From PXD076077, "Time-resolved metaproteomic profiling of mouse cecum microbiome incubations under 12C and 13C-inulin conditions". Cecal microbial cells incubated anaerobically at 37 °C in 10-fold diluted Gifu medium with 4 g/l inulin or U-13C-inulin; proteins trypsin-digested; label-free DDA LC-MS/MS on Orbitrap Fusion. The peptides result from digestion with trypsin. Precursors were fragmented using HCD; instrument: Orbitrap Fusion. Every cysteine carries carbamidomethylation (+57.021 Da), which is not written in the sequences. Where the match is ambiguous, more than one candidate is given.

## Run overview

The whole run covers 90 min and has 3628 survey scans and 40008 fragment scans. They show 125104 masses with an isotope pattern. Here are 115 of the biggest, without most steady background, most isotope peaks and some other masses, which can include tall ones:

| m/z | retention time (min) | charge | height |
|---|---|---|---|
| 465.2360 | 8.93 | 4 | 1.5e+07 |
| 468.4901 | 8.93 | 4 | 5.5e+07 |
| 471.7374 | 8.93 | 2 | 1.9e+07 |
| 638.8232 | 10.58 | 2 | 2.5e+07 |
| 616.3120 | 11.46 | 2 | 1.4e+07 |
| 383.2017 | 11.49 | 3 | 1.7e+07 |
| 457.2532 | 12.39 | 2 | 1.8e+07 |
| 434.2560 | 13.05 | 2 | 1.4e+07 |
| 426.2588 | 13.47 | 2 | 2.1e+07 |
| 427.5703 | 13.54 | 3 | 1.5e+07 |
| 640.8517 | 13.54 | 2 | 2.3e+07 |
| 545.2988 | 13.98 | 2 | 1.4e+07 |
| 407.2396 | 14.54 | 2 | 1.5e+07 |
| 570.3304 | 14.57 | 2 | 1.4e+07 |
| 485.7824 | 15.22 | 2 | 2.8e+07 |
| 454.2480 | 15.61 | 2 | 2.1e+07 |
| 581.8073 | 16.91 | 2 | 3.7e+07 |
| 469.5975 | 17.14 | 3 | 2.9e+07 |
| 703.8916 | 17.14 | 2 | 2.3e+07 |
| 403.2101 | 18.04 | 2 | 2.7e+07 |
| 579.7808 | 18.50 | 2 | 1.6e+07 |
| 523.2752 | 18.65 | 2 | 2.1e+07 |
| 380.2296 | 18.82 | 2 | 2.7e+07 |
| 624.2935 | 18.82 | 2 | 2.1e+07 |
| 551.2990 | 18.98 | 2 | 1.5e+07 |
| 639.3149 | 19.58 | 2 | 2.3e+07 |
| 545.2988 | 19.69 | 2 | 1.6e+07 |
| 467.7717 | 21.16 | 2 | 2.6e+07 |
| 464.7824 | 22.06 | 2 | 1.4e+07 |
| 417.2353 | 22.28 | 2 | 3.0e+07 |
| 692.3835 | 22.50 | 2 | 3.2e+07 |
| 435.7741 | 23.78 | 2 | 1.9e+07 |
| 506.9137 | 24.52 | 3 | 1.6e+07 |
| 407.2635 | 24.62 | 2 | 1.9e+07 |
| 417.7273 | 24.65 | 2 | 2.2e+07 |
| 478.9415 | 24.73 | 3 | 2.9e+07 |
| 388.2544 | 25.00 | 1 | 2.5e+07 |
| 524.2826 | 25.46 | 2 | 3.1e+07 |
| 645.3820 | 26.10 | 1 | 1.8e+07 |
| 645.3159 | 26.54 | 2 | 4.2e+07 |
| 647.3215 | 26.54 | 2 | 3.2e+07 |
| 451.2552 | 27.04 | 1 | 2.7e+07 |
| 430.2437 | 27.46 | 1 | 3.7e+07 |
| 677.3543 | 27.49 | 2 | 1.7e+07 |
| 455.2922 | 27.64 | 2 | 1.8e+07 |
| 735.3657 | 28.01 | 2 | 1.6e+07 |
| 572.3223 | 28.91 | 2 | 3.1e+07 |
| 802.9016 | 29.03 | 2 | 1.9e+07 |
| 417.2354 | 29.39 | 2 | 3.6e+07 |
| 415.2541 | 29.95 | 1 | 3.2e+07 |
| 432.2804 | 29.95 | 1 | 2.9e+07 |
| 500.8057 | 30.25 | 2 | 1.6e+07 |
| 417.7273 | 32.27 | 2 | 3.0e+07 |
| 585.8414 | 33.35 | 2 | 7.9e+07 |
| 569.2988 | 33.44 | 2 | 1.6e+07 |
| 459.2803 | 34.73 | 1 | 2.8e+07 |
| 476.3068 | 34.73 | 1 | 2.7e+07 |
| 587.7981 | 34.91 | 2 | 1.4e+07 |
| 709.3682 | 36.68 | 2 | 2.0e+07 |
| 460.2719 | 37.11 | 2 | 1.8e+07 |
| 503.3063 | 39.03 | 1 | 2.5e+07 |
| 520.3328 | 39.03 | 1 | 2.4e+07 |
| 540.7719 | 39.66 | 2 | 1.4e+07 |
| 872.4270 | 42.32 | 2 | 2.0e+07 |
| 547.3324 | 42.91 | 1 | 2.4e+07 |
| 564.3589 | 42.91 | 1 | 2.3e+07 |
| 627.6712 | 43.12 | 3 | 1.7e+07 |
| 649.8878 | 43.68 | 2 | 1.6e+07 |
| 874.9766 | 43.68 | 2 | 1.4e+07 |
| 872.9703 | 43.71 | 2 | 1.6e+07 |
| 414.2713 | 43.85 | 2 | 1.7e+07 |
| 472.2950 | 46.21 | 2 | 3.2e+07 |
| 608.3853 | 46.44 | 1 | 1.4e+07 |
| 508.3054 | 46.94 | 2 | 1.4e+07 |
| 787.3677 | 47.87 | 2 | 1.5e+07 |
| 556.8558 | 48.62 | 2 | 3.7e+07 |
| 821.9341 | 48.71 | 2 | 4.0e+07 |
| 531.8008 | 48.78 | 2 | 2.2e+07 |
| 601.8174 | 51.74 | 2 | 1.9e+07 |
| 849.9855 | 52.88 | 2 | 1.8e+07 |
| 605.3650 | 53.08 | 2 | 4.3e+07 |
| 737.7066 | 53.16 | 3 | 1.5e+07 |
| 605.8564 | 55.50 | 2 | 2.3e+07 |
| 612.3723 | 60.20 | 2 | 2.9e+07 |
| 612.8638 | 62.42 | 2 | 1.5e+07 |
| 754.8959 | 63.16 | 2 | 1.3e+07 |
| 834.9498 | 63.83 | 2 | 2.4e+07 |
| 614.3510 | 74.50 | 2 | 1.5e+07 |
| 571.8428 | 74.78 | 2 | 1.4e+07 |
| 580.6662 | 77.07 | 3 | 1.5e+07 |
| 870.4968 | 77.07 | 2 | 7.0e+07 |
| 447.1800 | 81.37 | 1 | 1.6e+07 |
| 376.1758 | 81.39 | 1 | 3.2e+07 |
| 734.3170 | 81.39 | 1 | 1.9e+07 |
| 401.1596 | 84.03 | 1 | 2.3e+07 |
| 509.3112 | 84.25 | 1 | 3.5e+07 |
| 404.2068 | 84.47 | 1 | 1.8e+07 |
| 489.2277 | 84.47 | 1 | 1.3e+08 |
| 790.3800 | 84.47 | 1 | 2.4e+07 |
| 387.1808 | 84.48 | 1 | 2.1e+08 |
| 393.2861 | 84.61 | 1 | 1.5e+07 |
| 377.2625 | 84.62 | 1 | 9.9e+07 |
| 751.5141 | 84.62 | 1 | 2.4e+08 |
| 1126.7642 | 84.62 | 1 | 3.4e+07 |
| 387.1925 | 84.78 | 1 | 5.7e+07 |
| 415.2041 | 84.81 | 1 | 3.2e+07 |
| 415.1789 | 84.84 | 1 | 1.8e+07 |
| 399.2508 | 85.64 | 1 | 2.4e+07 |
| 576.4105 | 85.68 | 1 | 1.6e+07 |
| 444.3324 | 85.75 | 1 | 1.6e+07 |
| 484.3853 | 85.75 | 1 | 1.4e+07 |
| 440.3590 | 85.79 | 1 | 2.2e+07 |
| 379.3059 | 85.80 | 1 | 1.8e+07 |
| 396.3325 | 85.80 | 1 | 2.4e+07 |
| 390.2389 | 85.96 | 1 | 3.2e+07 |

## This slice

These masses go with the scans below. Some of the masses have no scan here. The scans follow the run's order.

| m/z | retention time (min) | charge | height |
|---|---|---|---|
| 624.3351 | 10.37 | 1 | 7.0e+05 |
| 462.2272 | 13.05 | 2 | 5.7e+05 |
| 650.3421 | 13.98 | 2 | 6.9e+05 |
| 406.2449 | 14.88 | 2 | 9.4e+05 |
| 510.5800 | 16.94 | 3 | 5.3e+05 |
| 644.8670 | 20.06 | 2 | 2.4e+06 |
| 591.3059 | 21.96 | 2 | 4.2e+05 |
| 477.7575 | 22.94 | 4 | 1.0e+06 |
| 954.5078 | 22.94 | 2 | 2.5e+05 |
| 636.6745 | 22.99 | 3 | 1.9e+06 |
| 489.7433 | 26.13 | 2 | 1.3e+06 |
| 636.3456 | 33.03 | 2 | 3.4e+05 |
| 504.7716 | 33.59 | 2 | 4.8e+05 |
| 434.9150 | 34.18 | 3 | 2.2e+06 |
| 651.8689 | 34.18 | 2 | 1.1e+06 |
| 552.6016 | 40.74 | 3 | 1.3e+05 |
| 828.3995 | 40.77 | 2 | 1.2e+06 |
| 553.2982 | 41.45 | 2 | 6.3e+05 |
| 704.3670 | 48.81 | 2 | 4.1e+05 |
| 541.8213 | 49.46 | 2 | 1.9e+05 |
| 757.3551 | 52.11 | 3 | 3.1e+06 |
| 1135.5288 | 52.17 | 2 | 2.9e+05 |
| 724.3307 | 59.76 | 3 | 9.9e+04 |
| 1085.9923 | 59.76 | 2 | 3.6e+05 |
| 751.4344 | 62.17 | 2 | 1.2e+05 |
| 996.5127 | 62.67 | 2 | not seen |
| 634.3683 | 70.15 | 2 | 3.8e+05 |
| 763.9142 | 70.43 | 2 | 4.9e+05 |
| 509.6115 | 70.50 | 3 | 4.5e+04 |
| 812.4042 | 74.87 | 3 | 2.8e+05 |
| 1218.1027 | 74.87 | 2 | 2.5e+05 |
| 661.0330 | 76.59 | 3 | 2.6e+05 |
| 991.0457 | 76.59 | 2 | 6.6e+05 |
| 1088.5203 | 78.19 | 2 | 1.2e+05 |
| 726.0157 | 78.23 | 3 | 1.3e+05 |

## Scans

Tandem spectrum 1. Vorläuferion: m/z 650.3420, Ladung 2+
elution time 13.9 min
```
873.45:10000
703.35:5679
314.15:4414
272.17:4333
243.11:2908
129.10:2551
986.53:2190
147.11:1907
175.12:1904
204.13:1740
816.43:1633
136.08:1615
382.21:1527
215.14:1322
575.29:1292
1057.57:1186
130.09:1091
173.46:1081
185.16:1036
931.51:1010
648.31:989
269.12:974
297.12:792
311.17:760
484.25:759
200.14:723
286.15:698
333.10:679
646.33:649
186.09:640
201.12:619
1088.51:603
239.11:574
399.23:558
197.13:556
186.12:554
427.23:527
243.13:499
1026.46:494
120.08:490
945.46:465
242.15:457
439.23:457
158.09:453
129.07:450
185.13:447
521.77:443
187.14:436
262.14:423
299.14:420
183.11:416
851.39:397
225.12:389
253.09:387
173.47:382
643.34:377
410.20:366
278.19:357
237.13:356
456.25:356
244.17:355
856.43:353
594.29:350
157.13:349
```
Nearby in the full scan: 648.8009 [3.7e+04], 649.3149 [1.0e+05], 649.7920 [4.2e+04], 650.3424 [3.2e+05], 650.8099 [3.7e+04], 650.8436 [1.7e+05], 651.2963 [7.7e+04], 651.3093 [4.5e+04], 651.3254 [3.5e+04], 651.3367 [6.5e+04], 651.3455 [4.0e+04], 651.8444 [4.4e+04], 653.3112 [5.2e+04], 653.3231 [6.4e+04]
Fragment assignments:
m/z 175.12: y1
m/z 575.29: y5
m/z 646.33: y6
m/z 703.35: y7
m/z 816.43: y8
m/z 873.45: y9
m/z 986.53: y10
m/z 1057.57: y11
m/z 243.11: b3
m/z 314.15: b4
m/z 427.23: b5
m/z 484.25: b6
m/z 158.09: y1-NH3
m/z 856.43: y9-NH3
m/z 297.12: b4-NH3
m/z 410.20: b5-NH3
m/z 286.15: a4
m/z 399.23: a5
m/z 456.25: a6
m/z 129.07: GA internal
m/z 157.13: AI-CO internal
m/z 185.13: AI internal
m/z 186.09: GQ internal
m/z 242.15: AIG internal
Top hit: GGQAIGIGAGQQSR
Estimated probability: 0.99

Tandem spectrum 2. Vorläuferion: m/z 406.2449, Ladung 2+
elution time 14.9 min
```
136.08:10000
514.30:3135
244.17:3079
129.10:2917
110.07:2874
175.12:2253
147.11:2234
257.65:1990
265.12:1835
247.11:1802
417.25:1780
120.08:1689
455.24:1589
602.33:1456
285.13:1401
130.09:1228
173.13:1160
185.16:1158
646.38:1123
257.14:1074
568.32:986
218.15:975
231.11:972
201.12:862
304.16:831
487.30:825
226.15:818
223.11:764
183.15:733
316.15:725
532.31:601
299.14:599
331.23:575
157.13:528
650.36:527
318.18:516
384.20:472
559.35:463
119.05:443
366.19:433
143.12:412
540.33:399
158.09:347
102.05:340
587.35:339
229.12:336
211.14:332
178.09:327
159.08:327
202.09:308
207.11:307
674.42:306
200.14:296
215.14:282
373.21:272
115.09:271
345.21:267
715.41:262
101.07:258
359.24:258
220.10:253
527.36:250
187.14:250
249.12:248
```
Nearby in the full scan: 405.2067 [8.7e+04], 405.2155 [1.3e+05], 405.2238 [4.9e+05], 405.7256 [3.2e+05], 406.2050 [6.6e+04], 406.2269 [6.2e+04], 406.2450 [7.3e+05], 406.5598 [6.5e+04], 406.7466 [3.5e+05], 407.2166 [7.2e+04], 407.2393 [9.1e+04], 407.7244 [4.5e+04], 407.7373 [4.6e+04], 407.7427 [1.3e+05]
Fragment assignments:
m/z 147.11: y1
m/z 244.17: y2
m/z 527.36: y5
m/z 674.42: y6
m/z 285.13: b2
m/z 384.20: b3
m/z 455.24: b4
m/z 568.32: b5
m/z 129.10: y1-H2O
m/z 130.09: y1-NH3
m/z 226.15: y2-H2O
m/z 366.19: b3-H2O
m/z 257.14: a2
m/z 540.33: a5
m/z 318.18: FVA internal
m/z 110.07: immonium H
m/z 120.08: immonium F
Top hit: HFVALPK
Estimated probability: 0.99

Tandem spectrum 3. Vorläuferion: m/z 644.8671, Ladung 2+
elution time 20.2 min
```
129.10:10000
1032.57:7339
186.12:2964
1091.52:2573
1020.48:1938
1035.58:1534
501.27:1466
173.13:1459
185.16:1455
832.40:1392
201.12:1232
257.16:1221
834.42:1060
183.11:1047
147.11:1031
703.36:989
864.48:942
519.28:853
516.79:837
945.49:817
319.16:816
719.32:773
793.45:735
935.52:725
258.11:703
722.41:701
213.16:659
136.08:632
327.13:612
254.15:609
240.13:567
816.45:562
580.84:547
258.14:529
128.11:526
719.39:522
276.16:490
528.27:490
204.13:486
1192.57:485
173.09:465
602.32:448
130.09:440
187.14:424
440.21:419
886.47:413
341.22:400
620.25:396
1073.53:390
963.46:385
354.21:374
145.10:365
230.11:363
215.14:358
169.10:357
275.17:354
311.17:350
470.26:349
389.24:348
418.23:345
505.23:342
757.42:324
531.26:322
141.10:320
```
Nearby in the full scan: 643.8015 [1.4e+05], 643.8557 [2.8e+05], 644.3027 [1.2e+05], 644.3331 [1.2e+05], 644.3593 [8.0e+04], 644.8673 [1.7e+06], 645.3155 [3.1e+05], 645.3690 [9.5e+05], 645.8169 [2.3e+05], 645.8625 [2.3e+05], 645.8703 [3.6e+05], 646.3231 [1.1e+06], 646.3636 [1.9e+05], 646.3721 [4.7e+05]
Fragment assignments:
m/z 147.11: y1
m/z 276.16: y2
m/z 389.24: y3
m/z 722.41: y6
m/z 793.45: y7
m/z 864.48: y8
m/z 935.52: y9
m/z 1032.57: y10
m/z 516.79: y10^2+
m/z 580.84: y11^2+
m/z 257.16: b3
m/z 354.21: b4
m/z 129.10: y1-H2O
m/z 130.09: y1-NH3
m/z 258.14: y2-H2O
m/z 240.13: b3-NH3
m/z 311.17: PAAA internal
m/z 519.28: YLLE internal
m/z 531.26: PAAAGY internal
m/z 136.08: immonium Y
Top hit: AGKPAAAGYLLEK
Estimated probability: 0.99

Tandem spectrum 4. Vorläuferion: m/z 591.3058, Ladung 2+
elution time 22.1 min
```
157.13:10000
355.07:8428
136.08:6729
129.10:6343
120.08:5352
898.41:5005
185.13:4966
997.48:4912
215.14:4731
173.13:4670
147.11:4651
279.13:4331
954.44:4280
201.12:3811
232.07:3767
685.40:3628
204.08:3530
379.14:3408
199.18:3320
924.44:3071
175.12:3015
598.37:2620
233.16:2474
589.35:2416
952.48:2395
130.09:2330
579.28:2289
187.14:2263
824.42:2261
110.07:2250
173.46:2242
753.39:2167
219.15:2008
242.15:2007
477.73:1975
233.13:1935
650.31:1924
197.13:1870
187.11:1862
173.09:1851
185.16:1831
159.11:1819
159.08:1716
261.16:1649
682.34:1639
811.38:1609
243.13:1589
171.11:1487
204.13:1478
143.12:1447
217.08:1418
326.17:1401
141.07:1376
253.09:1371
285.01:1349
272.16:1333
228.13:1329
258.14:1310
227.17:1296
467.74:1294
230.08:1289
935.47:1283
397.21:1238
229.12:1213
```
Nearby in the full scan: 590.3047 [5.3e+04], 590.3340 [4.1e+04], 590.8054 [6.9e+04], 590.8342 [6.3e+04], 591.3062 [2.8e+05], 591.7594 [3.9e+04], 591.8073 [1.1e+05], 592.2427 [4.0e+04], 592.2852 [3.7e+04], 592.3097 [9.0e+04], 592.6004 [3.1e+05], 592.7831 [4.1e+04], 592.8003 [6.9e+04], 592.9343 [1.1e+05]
Fragment assignments:
m/z 147.11: y1
m/z 682.34: y6
m/z 811.38: y7
m/z 898.41: y8
m/z 997.48: y9
m/z 185.13: b2
m/z 129.10: y1-H2O
m/z 130.09: y1-NH3
m/z 258.14: y2-H2O
m/z 157.13: a2
m/z 136.08: immonium Y
Top hit: AIVSEGYSVEK
Estimated probability: 0.99

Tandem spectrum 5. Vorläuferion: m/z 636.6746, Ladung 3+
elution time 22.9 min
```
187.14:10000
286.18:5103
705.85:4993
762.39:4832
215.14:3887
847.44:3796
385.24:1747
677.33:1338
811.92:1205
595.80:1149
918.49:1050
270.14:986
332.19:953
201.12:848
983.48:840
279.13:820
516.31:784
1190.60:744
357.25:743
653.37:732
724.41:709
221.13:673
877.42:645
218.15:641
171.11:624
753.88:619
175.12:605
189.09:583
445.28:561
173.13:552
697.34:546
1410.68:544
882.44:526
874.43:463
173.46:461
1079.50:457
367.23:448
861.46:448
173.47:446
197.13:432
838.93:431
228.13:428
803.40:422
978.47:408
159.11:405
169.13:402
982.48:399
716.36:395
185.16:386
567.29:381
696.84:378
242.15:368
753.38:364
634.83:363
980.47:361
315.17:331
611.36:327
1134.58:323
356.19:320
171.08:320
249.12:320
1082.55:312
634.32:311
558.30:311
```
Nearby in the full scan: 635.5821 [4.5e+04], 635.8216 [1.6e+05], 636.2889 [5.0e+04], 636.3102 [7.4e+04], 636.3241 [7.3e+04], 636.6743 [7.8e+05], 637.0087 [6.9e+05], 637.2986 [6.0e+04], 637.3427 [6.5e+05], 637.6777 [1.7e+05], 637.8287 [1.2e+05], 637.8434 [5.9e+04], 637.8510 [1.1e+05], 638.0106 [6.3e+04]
Fragment assignments:
m/z 218.15: y2
m/z 332.19: y3
m/z 445.28: y4
m/z 516.31: y5
m/z 653.37: y6
m/z 724.41: y7
m/z 861.46: y8
m/z 918.49: y9
m/z 567.29: y11^2+
m/z 1190.60: y12
m/z 595.80: y12^2+
m/z 677.33: y13^2+
m/z 1410.68: y14
m/z 705.85: y14^2+
m/z 762.39: y15^2+
m/z 811.92: y16^2+
m/z 847.44: y17^2+
m/z 215.14: b2
m/z 286.18: b3
m/z 385.24: b4
m/z 201.12: y2-NH3
m/z 315.17: y3-NH3
m/z 697.34: y14-NH3^2+
m/z 753.38: y15-H2O^2+
m/z 753.88: y15-NH3^2+
m/z 838.93: y17-NH3^2+
m/z 197.13: b2-H2O
m/z 367.23: b4-H2O
m/z 187.14: a2
m/z 357.25: a4
m/z 171.11: AV internal
m/z 228.13: LN internal
Top hit: TIAVIGYGSQGHAHALNAK
Estimated probability: 0.99

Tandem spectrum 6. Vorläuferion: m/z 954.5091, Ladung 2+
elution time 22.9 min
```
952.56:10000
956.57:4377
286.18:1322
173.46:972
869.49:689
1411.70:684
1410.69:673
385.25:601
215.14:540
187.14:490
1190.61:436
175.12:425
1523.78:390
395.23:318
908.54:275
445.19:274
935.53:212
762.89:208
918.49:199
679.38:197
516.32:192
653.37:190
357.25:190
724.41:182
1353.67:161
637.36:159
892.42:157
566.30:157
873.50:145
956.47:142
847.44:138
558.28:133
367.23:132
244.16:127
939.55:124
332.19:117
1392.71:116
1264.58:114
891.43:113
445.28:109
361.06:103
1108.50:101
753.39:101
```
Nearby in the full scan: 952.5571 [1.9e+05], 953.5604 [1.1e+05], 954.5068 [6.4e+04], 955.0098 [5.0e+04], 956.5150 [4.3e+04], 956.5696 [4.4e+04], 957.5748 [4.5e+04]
The same neutral mass as scan 5, in a different charge state and at about the same time. Recurring here: that scan's y4, y5, y6, y7, y9, y12, y14 and y17^2+.
Fragment assignments:
m/z 332.19: y3
m/z 445.28: y4
m/z 516.32: y5
m/z 653.37: y6
m/z 724.41: y7
m/z 918.49: y9
m/z 1190.61: y12
m/z 1353.67: y13
m/z 1410.69: y14
m/z 1523.78: y15
m/z 847.44: y17^2+
m/z 215.14: b2
m/z 286.18: b3
m/z 385.25: b4
m/z 1392.71: b14
m/z 753.39: y15-H2O^2+
m/z 367.23: b4-H2O
m/z 187.14: a2
m/z 357.25: a4
m/z 1411.70: y14 M+1
Top hit: TIAVIGYGSQGHAHALNAK
Estimated probability: 0.99

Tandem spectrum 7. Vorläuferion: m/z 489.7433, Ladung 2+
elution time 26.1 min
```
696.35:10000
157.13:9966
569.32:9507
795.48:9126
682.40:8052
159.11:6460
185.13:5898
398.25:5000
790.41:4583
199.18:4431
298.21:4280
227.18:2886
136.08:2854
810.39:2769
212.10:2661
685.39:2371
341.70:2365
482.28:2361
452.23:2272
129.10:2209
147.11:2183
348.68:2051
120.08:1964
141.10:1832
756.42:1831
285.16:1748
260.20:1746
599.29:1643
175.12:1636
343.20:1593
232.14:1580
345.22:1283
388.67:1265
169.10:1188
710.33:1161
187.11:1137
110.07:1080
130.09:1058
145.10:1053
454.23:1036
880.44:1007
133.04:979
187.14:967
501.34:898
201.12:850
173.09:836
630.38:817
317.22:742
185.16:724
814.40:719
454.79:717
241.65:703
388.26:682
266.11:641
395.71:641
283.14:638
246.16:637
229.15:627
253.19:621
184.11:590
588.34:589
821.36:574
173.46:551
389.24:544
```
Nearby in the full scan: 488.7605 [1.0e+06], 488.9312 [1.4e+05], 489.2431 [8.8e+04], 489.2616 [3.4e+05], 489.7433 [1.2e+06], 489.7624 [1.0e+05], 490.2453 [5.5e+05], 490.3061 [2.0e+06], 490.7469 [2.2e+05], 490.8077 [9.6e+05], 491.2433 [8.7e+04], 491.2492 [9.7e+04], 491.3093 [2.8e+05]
Fragment assignments:
m/z 175.12: y1
m/z 232.14: y2
m/z 452.23: y4
m/z 599.29: y5
m/z 696.35: y6
m/z 348.68: y6^2+
m/z 810.39: y7
m/z 454.23: y8^2+
m/z 169.10: b2
m/z 283.14: b3
m/z 266.11: b3-NH3
m/z 141.10: a2
m/z 120.08: immonium F
m/z 136.08: immonium Y
Top hit: APNPFGYGR
Estimated probability: 0.99
Probably mixed in: SVCELAGIK (2+), giving y1 147.11, b2 187.11, y2 260.20, y3 317.22, y4 388.26, y5 501.34, y6 630.38, y7 790.41

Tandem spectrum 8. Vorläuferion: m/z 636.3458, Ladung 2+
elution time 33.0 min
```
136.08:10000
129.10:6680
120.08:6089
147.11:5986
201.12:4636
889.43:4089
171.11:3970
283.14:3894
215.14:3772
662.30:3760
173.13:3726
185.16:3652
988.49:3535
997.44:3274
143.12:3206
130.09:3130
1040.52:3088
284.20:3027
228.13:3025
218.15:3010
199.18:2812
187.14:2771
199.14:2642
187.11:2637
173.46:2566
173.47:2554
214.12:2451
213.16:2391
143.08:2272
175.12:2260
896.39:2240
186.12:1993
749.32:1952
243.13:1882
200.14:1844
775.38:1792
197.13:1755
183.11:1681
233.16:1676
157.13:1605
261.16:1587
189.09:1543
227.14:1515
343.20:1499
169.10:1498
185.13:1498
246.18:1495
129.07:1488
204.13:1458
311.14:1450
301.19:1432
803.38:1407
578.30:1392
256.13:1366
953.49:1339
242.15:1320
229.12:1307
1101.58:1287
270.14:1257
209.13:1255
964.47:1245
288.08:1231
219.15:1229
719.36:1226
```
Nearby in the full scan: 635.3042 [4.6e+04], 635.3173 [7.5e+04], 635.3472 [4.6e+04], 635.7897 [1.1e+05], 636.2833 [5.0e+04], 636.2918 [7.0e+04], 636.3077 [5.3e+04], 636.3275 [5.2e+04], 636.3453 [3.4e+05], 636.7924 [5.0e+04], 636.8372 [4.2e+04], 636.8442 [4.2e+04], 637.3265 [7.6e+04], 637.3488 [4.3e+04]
Fragment assignments:
m/z 147.11: y1
m/z 662.30: y6
m/z 775.38: y7
m/z 889.43: y8
m/z 988.49: y9
m/z 1101.58: y10
m/z 171.11: b2
m/z 284.20: b3
m/z 129.10: y1-H2O
m/z 130.09: y1-NH3
m/z 578.30: y11-NH3^2+
m/z 143.12: a2
m/z 242.15: IGA internal
Top hit: VAIVNIGAEEEK
Estimated probability: 0.95

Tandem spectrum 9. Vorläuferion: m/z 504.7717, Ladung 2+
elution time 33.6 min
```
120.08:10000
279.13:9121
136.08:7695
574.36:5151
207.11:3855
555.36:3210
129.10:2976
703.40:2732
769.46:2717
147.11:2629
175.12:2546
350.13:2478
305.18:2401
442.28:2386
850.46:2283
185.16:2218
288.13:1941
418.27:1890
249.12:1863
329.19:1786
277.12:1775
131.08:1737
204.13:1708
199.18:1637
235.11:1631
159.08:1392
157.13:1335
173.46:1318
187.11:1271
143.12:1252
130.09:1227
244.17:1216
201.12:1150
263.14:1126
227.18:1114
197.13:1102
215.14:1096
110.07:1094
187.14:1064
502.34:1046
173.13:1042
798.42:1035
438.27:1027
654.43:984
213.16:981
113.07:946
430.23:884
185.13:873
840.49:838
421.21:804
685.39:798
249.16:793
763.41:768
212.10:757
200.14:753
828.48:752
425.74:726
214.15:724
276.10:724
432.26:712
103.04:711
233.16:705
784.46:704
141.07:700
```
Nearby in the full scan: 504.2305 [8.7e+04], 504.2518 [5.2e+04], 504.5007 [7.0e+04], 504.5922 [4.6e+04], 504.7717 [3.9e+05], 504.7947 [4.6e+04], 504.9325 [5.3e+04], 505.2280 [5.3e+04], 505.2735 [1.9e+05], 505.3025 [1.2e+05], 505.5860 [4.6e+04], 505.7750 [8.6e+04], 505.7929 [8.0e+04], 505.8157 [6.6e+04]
Fragment assignments:
m/z 147.11: y1
m/z 204.13: y2
m/z 305.18: y3
m/z 418.27: y4
m/z 574.36: y6
m/z 703.40: y7
m/z 850.46: y8
m/z 425.74: y8^2+
m/z 159.08: b2
m/z 129.10: y1-H2O
m/z 130.09: y1-NH3
m/z 187.11: y2-NH3
m/z 685.39: y7-H2O
m/z 141.07: b2-H2O
m/z 288.13: b3-H2O
m/z 131.08: a2
m/z 120.08: immonium F
Top hit: GTFEGVLTGK
Estimated probability: 0.99

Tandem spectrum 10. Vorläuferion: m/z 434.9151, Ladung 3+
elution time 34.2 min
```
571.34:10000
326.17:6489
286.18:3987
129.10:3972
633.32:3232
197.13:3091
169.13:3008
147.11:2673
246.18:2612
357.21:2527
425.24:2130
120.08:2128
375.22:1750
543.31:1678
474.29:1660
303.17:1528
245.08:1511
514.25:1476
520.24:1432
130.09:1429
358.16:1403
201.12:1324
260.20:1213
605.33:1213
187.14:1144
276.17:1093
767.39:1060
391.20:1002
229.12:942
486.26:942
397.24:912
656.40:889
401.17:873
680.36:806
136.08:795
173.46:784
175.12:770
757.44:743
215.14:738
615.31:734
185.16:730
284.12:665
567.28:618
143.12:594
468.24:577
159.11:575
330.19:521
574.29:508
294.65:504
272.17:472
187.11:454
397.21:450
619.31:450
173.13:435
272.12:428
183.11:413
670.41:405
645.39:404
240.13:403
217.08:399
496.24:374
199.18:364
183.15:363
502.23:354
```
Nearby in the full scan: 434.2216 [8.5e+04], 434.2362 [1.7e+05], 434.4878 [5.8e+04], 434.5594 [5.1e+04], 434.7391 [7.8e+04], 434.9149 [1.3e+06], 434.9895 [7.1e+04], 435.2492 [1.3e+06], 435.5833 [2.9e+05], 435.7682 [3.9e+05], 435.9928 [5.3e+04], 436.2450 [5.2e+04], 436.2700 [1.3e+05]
Fragment assignments:
m/z 147.11: y1
m/z 246.18: y2
m/z 375.22: y3
m/z 474.29: y4
m/z 571.34: y5
m/z 286.18: y5^2+
m/z 670.41: y6
m/z 276.17: b2
m/z 391.20: b3
m/z 520.24: b4
m/z 633.32: b5
m/z 129.10: y1-H2O
m/z 130.09: y1-NH3
m/z 357.21: y3-H2O
m/z 502.23: b4-H2O
m/z 615.31: b5-H2O
m/z 605.33: a5
m/z 169.13: VP-CO internal
m/z 197.13: VP internal
m/z 201.12: VE-CO internal
m/z 217.08: DE-CO internal
m/z 229.12: VE internal
m/z 245.08: DE internal
m/z 326.17: PVE internal
m/z 358.16: DEI internal
m/z 425.24: VPVE internal
m/z 486.26: KDEI internal
m/z 120.08: immonium F
Top hit: FKDEIVPVEVK
Estimated probability: 0.99

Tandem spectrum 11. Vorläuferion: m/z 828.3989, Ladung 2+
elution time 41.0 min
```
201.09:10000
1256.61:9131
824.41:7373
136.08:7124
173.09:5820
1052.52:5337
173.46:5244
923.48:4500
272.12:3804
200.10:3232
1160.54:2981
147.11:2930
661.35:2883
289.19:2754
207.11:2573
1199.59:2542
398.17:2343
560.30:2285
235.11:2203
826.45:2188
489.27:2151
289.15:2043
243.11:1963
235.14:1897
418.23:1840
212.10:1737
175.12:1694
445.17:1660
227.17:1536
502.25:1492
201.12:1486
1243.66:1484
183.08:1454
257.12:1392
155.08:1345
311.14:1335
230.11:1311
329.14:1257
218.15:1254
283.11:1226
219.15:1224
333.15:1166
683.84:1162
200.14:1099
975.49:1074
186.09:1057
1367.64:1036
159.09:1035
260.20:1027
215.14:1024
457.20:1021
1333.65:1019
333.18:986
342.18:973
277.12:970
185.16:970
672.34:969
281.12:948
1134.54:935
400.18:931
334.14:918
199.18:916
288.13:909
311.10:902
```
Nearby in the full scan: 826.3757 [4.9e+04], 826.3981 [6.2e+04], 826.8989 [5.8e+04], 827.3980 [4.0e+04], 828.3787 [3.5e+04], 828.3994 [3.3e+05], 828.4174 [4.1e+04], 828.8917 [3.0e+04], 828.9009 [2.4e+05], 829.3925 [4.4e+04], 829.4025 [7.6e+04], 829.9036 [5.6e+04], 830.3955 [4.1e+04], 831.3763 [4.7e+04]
Fragment assignments:
m/z 147.11: y1
m/z 218.15: y2
m/z 289.19: y3
m/z 418.23: y4
m/z 489.27: y5
m/z 560.30: y6
m/z 661.35: y7
m/z 824.41: y8
m/z 923.48: y9
m/z 1052.52: y10
m/z 1199.59: y11
m/z 1256.61: y12
m/z 201.09: b2
m/z 272.12: b3
m/z 400.18: b4
m/z 457.20: b5
m/z 200.14: y2-H2O
m/z 201.12: y2-NH3
m/z 1367.64: y13-NH3
m/z 683.84: y13-H2O^2+
m/z 183.08: b2-H2O
m/z 173.09: a2
m/z 186.09: QG internal
m/z 200.10: AQ internal
m/z 257.12: AQG internal
m/z 277.12: FQ[Deamidated] internal
m/z 311.14: EAQ-H2O internal
m/z 329.14: EAQ internal
m/z 333.15: QGF internal
m/z 334.14: GFQ[Deamidated] internal
m/z 136.08: immonium Y
Top hit: AEAQGFQ[Deamidated]VYTAAEAAK
Estimated probability: 0.99

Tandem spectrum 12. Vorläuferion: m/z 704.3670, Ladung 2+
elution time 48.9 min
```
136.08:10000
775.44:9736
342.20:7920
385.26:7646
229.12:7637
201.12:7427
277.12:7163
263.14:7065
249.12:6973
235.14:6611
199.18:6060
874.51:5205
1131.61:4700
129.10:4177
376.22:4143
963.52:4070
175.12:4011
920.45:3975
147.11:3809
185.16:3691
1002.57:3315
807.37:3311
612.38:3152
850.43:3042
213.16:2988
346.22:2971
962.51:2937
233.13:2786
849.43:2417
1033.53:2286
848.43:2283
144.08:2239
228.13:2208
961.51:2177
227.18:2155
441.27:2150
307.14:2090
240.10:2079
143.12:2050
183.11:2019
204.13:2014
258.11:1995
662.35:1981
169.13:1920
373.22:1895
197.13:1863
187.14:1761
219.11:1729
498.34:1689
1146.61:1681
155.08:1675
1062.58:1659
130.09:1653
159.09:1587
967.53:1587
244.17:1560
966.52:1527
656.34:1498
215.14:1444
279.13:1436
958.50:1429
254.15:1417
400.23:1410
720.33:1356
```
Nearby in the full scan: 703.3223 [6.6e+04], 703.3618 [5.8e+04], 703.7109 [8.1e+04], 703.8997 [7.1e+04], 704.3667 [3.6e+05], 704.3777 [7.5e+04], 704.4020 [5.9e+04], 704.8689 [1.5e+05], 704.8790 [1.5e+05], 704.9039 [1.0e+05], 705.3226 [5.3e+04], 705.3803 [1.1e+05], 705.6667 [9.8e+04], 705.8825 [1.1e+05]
Fragment assignments:
m/z 175.12: y1
m/z 385.26: y3
m/z 498.34: y4
m/z 612.38: y5
m/z 775.44: y6
m/z 874.51: y7
m/z 1002.57: y8
m/z 1131.61: y9
m/z 277.12: b2
m/z 249.12: a2
m/z 136.08: immonium Y
Top hit: FEEQVYNIPIR
Estimated probability: 0.99
Probably mixed in: YVIILSGDQICK (2+), giving y1 147.11, b2 263.14, y2 307.14, b3 376.22, y6 720.33, y7 807.37, y8 920.45, y9 1033.53, y10 1146.61

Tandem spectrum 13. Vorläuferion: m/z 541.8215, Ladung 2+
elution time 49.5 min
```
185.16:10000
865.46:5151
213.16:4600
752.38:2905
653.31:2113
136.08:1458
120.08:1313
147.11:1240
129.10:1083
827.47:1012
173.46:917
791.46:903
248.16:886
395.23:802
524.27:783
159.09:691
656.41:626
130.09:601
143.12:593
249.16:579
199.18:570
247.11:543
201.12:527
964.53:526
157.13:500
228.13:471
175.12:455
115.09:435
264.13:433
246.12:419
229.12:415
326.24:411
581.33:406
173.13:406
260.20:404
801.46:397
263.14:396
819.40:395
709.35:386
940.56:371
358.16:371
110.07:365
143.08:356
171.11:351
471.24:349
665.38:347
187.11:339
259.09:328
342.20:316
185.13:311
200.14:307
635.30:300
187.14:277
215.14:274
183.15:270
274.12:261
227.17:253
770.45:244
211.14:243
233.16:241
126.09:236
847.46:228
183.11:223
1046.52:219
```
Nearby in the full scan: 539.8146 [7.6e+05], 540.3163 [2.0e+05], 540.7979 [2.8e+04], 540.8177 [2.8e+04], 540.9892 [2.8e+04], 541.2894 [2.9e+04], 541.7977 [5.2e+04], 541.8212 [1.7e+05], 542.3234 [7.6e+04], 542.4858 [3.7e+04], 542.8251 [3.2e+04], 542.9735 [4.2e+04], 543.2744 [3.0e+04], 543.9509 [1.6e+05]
Fragment assignments:
m/z 147.11: y1
m/z 260.20: y2
m/z 656.41: y5
m/z 770.45: y6
m/z 827.47: y7
m/z 940.56: y8
m/z 143.08: b2
m/z 129.10: y1-H2O
m/z 130.09: y1-NH3
m/z 115.09: a2
m/z 159.09: immonium W
Top hit: AALGNPWIIK
Estimated probability: 0.90

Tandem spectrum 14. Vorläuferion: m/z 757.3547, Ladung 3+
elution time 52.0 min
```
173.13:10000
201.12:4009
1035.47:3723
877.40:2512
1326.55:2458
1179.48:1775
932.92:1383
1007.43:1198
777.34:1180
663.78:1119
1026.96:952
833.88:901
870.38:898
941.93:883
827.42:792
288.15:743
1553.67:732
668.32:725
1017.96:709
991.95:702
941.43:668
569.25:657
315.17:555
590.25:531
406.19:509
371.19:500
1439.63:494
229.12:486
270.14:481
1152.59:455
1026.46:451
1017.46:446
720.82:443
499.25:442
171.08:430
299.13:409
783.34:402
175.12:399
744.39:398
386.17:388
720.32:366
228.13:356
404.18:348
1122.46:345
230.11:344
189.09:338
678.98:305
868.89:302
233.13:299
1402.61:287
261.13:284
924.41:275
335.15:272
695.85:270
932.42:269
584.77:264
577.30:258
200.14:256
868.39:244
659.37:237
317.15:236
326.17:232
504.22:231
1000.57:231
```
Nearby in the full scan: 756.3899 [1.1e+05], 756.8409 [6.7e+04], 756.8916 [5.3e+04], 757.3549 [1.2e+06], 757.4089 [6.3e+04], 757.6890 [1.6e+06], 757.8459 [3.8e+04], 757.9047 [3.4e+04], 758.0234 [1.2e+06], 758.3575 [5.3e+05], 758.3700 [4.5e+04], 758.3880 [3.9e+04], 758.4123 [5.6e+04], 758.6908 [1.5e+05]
Fragment assignments:
m/z 175.12: y1
m/z 335.15: y2
m/z 406.19: y3
m/z 569.25: y4
m/z 668.32: y5
m/z 783.34: y6
m/z 870.38: y7
m/z 1007.43: y8
m/z 504.22: y8^2+
m/z 1122.46: y9
m/z 1179.48: y10
m/z 590.25: y10^2+
m/z 1326.55: y11
m/z 663.78: y11^2+
m/z 1439.63: y12
m/z 720.32: y12^2+
m/z 1553.67: y13
m/z 777.34: y13^2+
m/z 833.88: y14^2+
m/z 877.40: y15^2+
m/z 941.43: y16^2+
m/z 991.95: y17^2+
m/z 1035.47: y18^2+
m/z 201.12: b2
m/z 288.15: b3
m/z 868.39: y15-H2O^2+
m/z 868.89: y15-NH3^2+
m/z 932.42: y16-H2O^2+
m/z 932.92: y16-NH3^2+
m/z 1026.46: y18-H2O^2+
m/z 1026.96: y18-NH3^2+
m/z 270.14: b3-H2O
m/z 371.19: b4-H2O
m/z 499.25: b5-H2O
m/z 173.13: a2
m/z 171.08: ST-H2O internal
m/z 189.09: ST internal
m/z 200.14: LN-CO internal
m/z 228.13: LN internal
m/z 230.11: TQ internal
m/z 299.13: STQ-H2O internal
m/z 315.17: SLN internal
m/z 317.15: STQ internal
m/z 404.18: STQS internal
m/z 720.82: y12^2+ M+1
m/z 941.93: y16^2+ M+1
Top hit: TVSTQSLNIFGDHSDVYACR
Estimated probability: 0.99

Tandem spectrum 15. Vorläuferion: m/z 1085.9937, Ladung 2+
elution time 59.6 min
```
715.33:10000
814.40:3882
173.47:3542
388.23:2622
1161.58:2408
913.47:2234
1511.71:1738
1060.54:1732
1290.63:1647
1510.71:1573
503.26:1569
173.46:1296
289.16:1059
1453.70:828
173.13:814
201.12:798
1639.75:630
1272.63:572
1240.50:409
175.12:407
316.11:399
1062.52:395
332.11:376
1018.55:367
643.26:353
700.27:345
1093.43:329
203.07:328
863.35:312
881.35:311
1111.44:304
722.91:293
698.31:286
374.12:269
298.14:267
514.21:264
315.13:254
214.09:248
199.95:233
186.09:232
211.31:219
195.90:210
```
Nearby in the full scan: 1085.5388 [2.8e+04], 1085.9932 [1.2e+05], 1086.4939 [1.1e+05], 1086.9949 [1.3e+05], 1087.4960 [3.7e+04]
Fragment assignments:
m/z 175.12: y1
m/z 289.16: y3
m/z 388.23: y4
m/z 503.26: y5
m/z 715.33: y7
m/z 814.40: y8
m/z 913.47: y9
m/z 1060.54: y10
m/z 1161.58: y11
m/z 1290.63: y12
m/z 1453.70: y13
m/z 1510.71: y14
m/z 1639.75: y15
m/z 201.12: b2
m/z 881.35: b8
m/z 1111.44: b10
m/z 698.31: y7-NH3
m/z 514.21: b5-H2O
m/z 643.26: b6-H2O
m/z 700.27: b7-H2O
m/z 1093.43: b10-H2O
m/z 1240.50: b11-H2O
m/z 173.13: a2
m/z 203.07: SD internal
m/z 316.11: EEG internal
m/z 332.11: SDE internal
m/z 374.12: DEE internal
m/z 1511.71: y14 M+1
Top hit: SLSDEEGYETFVVPDDVGGR
Estimated probability: 0.99

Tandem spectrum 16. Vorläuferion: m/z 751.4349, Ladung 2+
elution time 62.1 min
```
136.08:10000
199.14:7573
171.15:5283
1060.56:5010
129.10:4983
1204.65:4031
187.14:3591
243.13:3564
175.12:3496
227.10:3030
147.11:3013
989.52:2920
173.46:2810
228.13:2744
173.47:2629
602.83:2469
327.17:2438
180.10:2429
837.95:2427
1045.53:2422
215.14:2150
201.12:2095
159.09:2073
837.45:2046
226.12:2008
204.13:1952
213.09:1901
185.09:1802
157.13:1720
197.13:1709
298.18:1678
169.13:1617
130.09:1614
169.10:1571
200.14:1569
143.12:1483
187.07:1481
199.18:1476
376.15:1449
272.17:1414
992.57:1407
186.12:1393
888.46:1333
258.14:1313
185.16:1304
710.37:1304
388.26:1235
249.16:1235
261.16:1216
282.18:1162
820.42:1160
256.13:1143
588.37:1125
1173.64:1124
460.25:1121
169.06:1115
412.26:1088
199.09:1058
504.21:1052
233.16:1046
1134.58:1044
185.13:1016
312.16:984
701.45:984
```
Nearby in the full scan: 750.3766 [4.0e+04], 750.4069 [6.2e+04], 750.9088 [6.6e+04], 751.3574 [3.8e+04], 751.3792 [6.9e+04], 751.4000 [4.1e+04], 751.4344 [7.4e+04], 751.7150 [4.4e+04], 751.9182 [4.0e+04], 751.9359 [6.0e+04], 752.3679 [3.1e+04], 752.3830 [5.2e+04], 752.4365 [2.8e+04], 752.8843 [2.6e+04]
Fragment assignments:
m/z 147.11: y1
m/z 204.13: y2
m/z 388.26: y4
m/z 588.37: y6
m/z 701.45: y7
m/z 992.57: y9
m/z 1204.65: y11
m/z 602.83: y11^2+
m/z 199.14: b2
m/z 129.10: y1-H2O
m/z 130.09: y1-NH3
m/z 186.12: y2-H2O
m/z 171.15: a2
m/z 312.16: VPD internal
m/z 376.15: PDY internal
m/z 504.21: PDYQ internal
m/z 136.08: immonium Y
Top hit: VVVPDYQLSLAIGK
Estimated probability: 0.99
Probably mixed in: TGPAIATSLIDLGDR (2+), giving y1 175.12, b3 256.13, b4 327.17, y4 460.25, y9 989.52, y10 1060.56, y11 1173.64

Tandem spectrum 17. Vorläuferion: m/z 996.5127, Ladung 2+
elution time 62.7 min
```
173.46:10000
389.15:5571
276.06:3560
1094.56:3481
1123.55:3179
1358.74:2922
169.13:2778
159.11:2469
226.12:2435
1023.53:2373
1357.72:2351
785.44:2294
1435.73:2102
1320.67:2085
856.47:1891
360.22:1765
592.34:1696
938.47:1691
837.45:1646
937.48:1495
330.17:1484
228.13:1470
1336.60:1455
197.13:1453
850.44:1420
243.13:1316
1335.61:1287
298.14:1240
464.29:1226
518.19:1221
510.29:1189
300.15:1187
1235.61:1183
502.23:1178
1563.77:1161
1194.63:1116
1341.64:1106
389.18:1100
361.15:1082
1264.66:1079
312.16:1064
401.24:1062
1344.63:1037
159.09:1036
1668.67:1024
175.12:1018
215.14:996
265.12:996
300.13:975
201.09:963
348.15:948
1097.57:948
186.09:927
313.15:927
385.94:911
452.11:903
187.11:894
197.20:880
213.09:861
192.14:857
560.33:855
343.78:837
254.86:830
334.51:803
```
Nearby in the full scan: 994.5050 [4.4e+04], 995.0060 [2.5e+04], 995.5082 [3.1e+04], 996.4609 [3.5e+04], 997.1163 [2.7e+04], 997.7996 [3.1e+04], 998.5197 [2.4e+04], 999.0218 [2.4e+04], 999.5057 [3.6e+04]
Fragment assignments:
m/z 464.29: y4
m/z 592.34: y6
m/z 837.45: y9
m/z 1023.53: y10
m/z 1094.56: y11
m/z 1264.66: y13
m/z 1435.73: y15
m/z 1563.77: y16
m/z 215.14: b2
m/z 330.17: b3
m/z 197.13: b2-H2O
m/z 312.16: b3-H2O
m/z 159.09: immonium W
Top hit: ITDVQGNAVAWSSAGALGFK
Estimated probability: 0.99

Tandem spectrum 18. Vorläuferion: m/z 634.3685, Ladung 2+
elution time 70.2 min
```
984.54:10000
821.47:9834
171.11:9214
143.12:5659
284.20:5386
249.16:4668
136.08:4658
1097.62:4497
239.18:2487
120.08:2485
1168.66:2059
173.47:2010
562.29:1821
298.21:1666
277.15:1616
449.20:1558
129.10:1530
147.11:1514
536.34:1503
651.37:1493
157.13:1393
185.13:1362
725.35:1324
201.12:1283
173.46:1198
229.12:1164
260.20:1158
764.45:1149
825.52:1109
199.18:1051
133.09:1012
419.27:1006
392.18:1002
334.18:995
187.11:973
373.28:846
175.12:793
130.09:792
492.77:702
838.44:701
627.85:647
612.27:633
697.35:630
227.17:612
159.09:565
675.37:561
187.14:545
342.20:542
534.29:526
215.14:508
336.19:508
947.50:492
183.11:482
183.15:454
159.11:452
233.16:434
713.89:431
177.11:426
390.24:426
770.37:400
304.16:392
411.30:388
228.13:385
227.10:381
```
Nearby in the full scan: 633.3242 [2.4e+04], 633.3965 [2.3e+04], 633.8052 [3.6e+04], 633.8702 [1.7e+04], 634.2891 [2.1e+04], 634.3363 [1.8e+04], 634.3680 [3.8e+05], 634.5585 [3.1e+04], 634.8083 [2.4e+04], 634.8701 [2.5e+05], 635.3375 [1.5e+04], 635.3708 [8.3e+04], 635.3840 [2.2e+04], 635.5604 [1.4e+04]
Fragment assignments:
m/z 147.11: y1
m/z 260.20: y2
m/z 373.28: y3
m/z 536.34: y4
m/z 651.37: y5
m/z 764.45: y6
m/z 821.47: y7
m/z 984.54: y8
m/z 492.77: y8^2+
m/z 1097.62: y9
m/z 1168.66: y10
m/z 171.11: b2
m/z 284.20: b3
m/z 129.10: y1-H2O
m/z 130.09: y1-NH3
m/z 143.12: a2
m/z 157.13: AL-CO internal
m/z 185.13: AL internal
m/z 199.18: LI-CO internal
m/z 201.12: ID-CO internal
m/z 227.17: LI internal
m/z 229.12: ID internal
m/z 249.16: LY-CO internal
m/z 277.15: LY internal
m/z 334.18: LYG internal
m/z 390.24: YLI internal
m/z 392.18: IDY internal
m/z 449.20: YGID internal
m/z 136.08: immonium Y
Top hit: VALYGIDYLIK
Estimated probability: 0.99

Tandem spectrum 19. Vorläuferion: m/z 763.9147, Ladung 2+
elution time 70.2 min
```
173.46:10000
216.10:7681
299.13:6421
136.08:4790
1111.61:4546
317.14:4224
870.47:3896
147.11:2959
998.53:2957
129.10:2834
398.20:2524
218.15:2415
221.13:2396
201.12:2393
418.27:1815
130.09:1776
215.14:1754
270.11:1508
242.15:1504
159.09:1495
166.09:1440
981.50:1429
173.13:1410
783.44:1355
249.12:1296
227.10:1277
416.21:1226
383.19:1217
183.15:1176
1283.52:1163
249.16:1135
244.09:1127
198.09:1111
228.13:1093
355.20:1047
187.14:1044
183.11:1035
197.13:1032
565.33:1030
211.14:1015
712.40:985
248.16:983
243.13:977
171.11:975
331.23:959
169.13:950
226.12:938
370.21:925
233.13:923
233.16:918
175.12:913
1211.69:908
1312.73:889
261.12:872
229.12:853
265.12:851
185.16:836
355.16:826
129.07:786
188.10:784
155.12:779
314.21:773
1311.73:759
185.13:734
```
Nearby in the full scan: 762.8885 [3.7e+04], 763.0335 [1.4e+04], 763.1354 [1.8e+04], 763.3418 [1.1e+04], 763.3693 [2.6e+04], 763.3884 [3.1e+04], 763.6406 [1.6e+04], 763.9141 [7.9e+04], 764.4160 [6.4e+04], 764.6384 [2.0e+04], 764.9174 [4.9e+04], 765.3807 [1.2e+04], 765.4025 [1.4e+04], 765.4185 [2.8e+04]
Fragment assignments:
m/z 147.11: y1
m/z 218.15: y2
m/z 331.23: y3
m/z 418.27: y4
m/z 565.33: y5
m/z 712.40: y6
m/z 783.44: y7
m/z 870.47: y8
m/z 998.53: y9
m/z 1111.61: y10
m/z 1311.73: y12
m/z 216.10: b2
m/z 317.14: b3
m/z 416.21: b4
m/z 129.10: y1-H2O
m/z 130.09: y1-NH3
m/z 201.12: y2-NH3
m/z 314.21: y3-NH3
m/z 981.50: y9-NH3
m/z 198.09: b2-H2O
m/z 299.13: b3-H2O
m/z 398.20: b4-H2O
m/z 188.10: a2
m/z 185.13: IA internal
m/z 242.15: LQ internal
m/z 1312.73: y12 M+1
Top hit: TNTVLQSAFFSIAK
Estimated probability: 0.99

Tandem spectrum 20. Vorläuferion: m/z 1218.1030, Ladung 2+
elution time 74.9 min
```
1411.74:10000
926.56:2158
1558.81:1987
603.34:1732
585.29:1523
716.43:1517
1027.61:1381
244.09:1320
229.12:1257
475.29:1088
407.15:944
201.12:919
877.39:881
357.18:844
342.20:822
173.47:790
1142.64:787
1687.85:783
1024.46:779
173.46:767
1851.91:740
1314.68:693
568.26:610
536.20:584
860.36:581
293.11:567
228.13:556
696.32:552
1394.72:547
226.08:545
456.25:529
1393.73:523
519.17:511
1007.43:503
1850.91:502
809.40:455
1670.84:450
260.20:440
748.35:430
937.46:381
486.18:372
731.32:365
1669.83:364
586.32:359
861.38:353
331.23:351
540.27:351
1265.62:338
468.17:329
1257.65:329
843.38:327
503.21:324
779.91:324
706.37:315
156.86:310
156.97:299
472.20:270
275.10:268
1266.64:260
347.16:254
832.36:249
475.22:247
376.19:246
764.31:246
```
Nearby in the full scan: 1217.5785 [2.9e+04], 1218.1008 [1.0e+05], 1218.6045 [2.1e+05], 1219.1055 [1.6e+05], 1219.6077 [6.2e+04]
Fragment assignments:
m/z 260.20: y2
m/z 331.23: y3
m/z 475.29: y5
m/z 603.34: y6
m/z 716.43: y7
m/z 926.56: y9
m/z 1027.61: y10
m/z 1142.64: y11
m/z 1257.65: y12
m/z 1314.68: y13
m/z 1411.74: y14
m/z 706.37: y14^2+
m/z 1558.81: y15
m/z 779.91: y15^2+
m/z 1687.85: y16
m/z 1850.91: y17
m/z 229.12: b2
m/z 342.20: b3
m/z 456.25: b4
m/z 585.29: b5
m/z 748.35: b6
m/z 877.39: b7
m/z 1024.46: b8
m/z 586.32: y6-NH3
m/z 1393.73: y14-H2O
m/z 1394.72: y14-NH3
m/z 1669.83: y16-H2O
m/z 568.26: b5-NH3
m/z 731.32: b6-NH3
m/z 860.36: b7-NH3
m/z 1007.43: b8-NH3
m/z 201.12: a2
m/z 226.08: NE-H2O internal
m/z 228.13: LN internal
m/z 244.09: NE internal
m/z 275.10: EY-H2O internal
m/z 293.11: EY internal
m/z 357.18: LNE internal
m/z 407.15: NEY internal
m/z 486.18: PGDDT internal
m/z 536.20: NEYE internal
m/z 1670.84: y16-H2O M+1
m/z 1851.91: y17 M+1
Top hit: DLLNEYEFPGDDTPIIQGSALK
Estimated probability: 0.99

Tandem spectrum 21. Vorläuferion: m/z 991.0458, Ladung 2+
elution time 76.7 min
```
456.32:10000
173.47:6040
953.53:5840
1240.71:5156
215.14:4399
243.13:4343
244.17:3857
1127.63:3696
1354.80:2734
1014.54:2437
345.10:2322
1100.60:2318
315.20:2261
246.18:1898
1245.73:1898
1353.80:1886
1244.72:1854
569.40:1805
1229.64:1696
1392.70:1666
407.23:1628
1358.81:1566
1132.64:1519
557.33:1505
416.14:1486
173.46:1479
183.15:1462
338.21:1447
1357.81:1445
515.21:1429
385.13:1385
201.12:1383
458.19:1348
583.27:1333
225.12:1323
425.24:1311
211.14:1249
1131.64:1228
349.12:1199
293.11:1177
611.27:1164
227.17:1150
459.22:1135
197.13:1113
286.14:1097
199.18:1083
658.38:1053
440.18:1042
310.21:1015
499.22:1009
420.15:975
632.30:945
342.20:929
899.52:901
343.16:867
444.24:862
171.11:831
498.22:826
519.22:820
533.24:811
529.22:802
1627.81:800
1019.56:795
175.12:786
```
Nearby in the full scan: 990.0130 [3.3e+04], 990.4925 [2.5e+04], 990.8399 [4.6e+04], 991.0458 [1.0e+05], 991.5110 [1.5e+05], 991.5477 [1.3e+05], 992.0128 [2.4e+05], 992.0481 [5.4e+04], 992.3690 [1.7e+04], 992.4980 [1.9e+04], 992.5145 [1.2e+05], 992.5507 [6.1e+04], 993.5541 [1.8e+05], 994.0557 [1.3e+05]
Fragment assignments:
m/z 244.17: y2
m/z 315.20: y3
m/z 444.24: y4
m/z 557.33: y5
m/z 658.38: y6
m/z 899.52: y8
m/z 1014.54: y9
m/z 1127.63: y10
m/z 1240.71: y11
m/z 1353.80: y12
m/z 171.11: b2
m/z 286.14: b3
m/z 515.21: b5
m/z 611.27: b6-NH3
m/z 342.20: DLI internal
m/z 343.16: NDL internal
m/z 345.10: DND internal
m/z 416.14: ADND internal
m/z 458.19: DNDL internal
m/z 1354.80: y12 M+1
Top hit: VADNDLIILDQLTLEAPK
Estimated probability: 0.99

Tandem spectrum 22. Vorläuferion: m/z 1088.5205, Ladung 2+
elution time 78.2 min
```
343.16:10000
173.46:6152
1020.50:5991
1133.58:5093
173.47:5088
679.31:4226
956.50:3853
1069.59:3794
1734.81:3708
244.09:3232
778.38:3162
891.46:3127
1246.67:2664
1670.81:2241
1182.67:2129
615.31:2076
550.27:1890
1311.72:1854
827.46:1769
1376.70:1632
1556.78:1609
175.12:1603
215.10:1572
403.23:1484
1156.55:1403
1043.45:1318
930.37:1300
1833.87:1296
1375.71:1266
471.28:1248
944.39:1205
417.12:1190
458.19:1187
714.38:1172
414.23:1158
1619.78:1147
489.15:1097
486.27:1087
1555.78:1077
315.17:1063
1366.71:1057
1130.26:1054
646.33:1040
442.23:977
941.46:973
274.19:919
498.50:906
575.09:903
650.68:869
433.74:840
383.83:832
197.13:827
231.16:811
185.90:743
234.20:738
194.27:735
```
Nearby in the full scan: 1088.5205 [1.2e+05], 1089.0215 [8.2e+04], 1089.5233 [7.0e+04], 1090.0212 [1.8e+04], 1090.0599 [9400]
Fragment assignments:
m/z 175.12: y1
m/z 274.19: y2
m/z 403.23: y3
m/z 550.27: y4
m/z 679.31: y5
m/z 778.38: y6
m/z 891.46: y7
m/z 1020.50: y8
m/z 1133.58: y9
m/z 1246.67: y10
m/z 1375.71: y11
m/z 1619.78: y13
m/z 1734.81: y14
m/z 1833.87: y15
m/z 215.10: b2
m/z 343.16: b3
m/z 442.23: b4
m/z 930.37: b8
m/z 1043.45: b9
m/z 486.27: y4-CH4SO
m/z 615.31: y5-CH4SO
m/z 714.38: y6-CH4SO
m/z 827.46: y7-CH4SO
m/z 956.50: y8-CH4SO
m/z 1069.59: y9-CH4SO
m/z 1182.67: y10-CH4SO
m/z 1311.72: y11-CH4SO
m/z 1555.78: y13-CH4SO
m/z 1670.81: y14-CH4SO
m/z 315.17: a3
m/z 414.23: a4
m/z 244.09: DQ internal
m/z 458.19: DQVD internal
m/z 489.15: DDEE internal
m/z 1376.70: y11 M+1
m/z 1556.78: y13-CH4SO M+1
Top hit: VDQVDDEELLELVEM[Oxidation]EVR
Estimated probability: 0.99

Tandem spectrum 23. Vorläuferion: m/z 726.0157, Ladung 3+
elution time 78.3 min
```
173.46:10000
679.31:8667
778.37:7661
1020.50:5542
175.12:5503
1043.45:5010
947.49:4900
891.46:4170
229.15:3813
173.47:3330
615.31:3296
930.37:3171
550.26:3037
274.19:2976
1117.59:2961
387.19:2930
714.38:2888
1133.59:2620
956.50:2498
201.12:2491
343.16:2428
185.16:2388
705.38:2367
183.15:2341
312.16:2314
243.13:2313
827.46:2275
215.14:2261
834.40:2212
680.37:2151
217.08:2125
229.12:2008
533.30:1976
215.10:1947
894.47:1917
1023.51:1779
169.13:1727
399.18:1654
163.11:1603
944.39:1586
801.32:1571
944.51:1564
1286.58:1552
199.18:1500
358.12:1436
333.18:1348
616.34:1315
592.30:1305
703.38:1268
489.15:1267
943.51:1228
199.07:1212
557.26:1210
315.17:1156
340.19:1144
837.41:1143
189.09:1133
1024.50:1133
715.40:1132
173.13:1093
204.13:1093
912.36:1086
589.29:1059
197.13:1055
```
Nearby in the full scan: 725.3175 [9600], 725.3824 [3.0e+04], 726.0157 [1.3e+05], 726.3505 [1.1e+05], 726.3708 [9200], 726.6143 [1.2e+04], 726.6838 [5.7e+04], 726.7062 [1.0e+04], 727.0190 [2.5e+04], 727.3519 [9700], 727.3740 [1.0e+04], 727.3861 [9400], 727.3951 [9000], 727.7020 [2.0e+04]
The same neutral mass as scan 22, in a different charge state and at about the same time. Recurring here: that scan's y1, y2, y4, y5, y6, y7, y8 and y9.
Fragment assignments:
m/z 175.12: y1
m/z 274.19: y2
m/z 550.26: y4
m/z 679.31: y5
m/z 778.37: y6
m/z 891.46: y7
m/z 1020.50: y8
m/z 1133.59: y9
m/z 215.10: b2
m/z 343.16: b3
m/z 557.26: b5
m/z 801.32: b7
m/z 930.37: b8
m/z 1043.45: b9
m/z 615.31: y5-CH4SO
m/z 714.38: y6-CH4SO
m/z 827.46: y7-CH4SO
m/z 956.50: y8-CH4SO
m/z 912.36: b8-H2O
m/z 315.17: a3
m/z 489.15: DDEE internal
Top hit: VDQVDDEELLELVEM[Oxidation]EVR
Estimated probability: 0.99

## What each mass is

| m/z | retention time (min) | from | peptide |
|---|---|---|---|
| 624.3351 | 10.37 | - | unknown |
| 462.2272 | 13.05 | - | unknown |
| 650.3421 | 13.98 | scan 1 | GGQAIGIGAGQQSR |
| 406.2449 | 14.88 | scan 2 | HFVALPK |
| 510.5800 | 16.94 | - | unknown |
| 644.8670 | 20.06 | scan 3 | AGKPAAAGYLLEK |
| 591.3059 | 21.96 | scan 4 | AIVSEGYSVEK |
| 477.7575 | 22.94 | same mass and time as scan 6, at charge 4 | TIAVIGYGSQGHAHALNAK |
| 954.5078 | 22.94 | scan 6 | TIAVIGYGSQGHAHALNAK |
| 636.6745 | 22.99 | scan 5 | TIAVIGYGSQGHAHALNAK |
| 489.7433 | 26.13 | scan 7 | APNPFGYGR |
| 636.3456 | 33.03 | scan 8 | VAIVNIGAEEEK |
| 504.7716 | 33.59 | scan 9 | GTFEGVLTGK |
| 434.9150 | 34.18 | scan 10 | FKDEIVPVEVK |
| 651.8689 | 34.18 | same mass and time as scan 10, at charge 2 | FKDEIVPVEVK |
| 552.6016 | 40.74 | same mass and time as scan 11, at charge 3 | AEAQGFQ[Deamidated]VYTAAEAAK |
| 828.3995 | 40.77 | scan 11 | AEAQGFQ[Deamidated]VYTAAEAAK |
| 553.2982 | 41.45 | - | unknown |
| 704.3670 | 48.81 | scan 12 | FEEQVYNIPIR |
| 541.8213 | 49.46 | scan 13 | AALGNPWIIK |
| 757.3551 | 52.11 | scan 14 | TVSTQSLNIFGDHSDVYACR |
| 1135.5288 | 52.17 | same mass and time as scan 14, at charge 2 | TVSTQSLNIFGDHSDVYACR |
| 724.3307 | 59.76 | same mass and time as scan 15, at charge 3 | SLSDEEGYETFVVPDDVGGR |
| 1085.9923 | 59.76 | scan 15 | SLSDEEGYETFVVPDDVGGR |
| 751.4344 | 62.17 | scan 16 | VVVPDYQLSLAIGK |
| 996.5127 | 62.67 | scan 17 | ITDVQGNAVAWSSAGALGFK |
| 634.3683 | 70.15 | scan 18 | VALYGIDYLIK |
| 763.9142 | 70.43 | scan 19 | TNTVLQSAFFSIAK |
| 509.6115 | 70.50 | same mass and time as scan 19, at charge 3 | TNTVLQSAFFSIAK |
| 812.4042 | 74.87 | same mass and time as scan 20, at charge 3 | DLLNEYEFPGDDTPIIQGSALK |
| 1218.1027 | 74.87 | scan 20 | DLLNEYEFPGDDTPIIQGSALK |
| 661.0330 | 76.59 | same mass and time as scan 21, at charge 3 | VADNDLIILDQLTLEAPK |
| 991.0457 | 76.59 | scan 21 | VADNDLIILDQLTLEAPK |
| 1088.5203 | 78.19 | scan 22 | VDQVDDEELLELVEM[Oxidation]EVR |
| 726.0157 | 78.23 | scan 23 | VDQVDDEELLELVEM[Oxidation]EVR |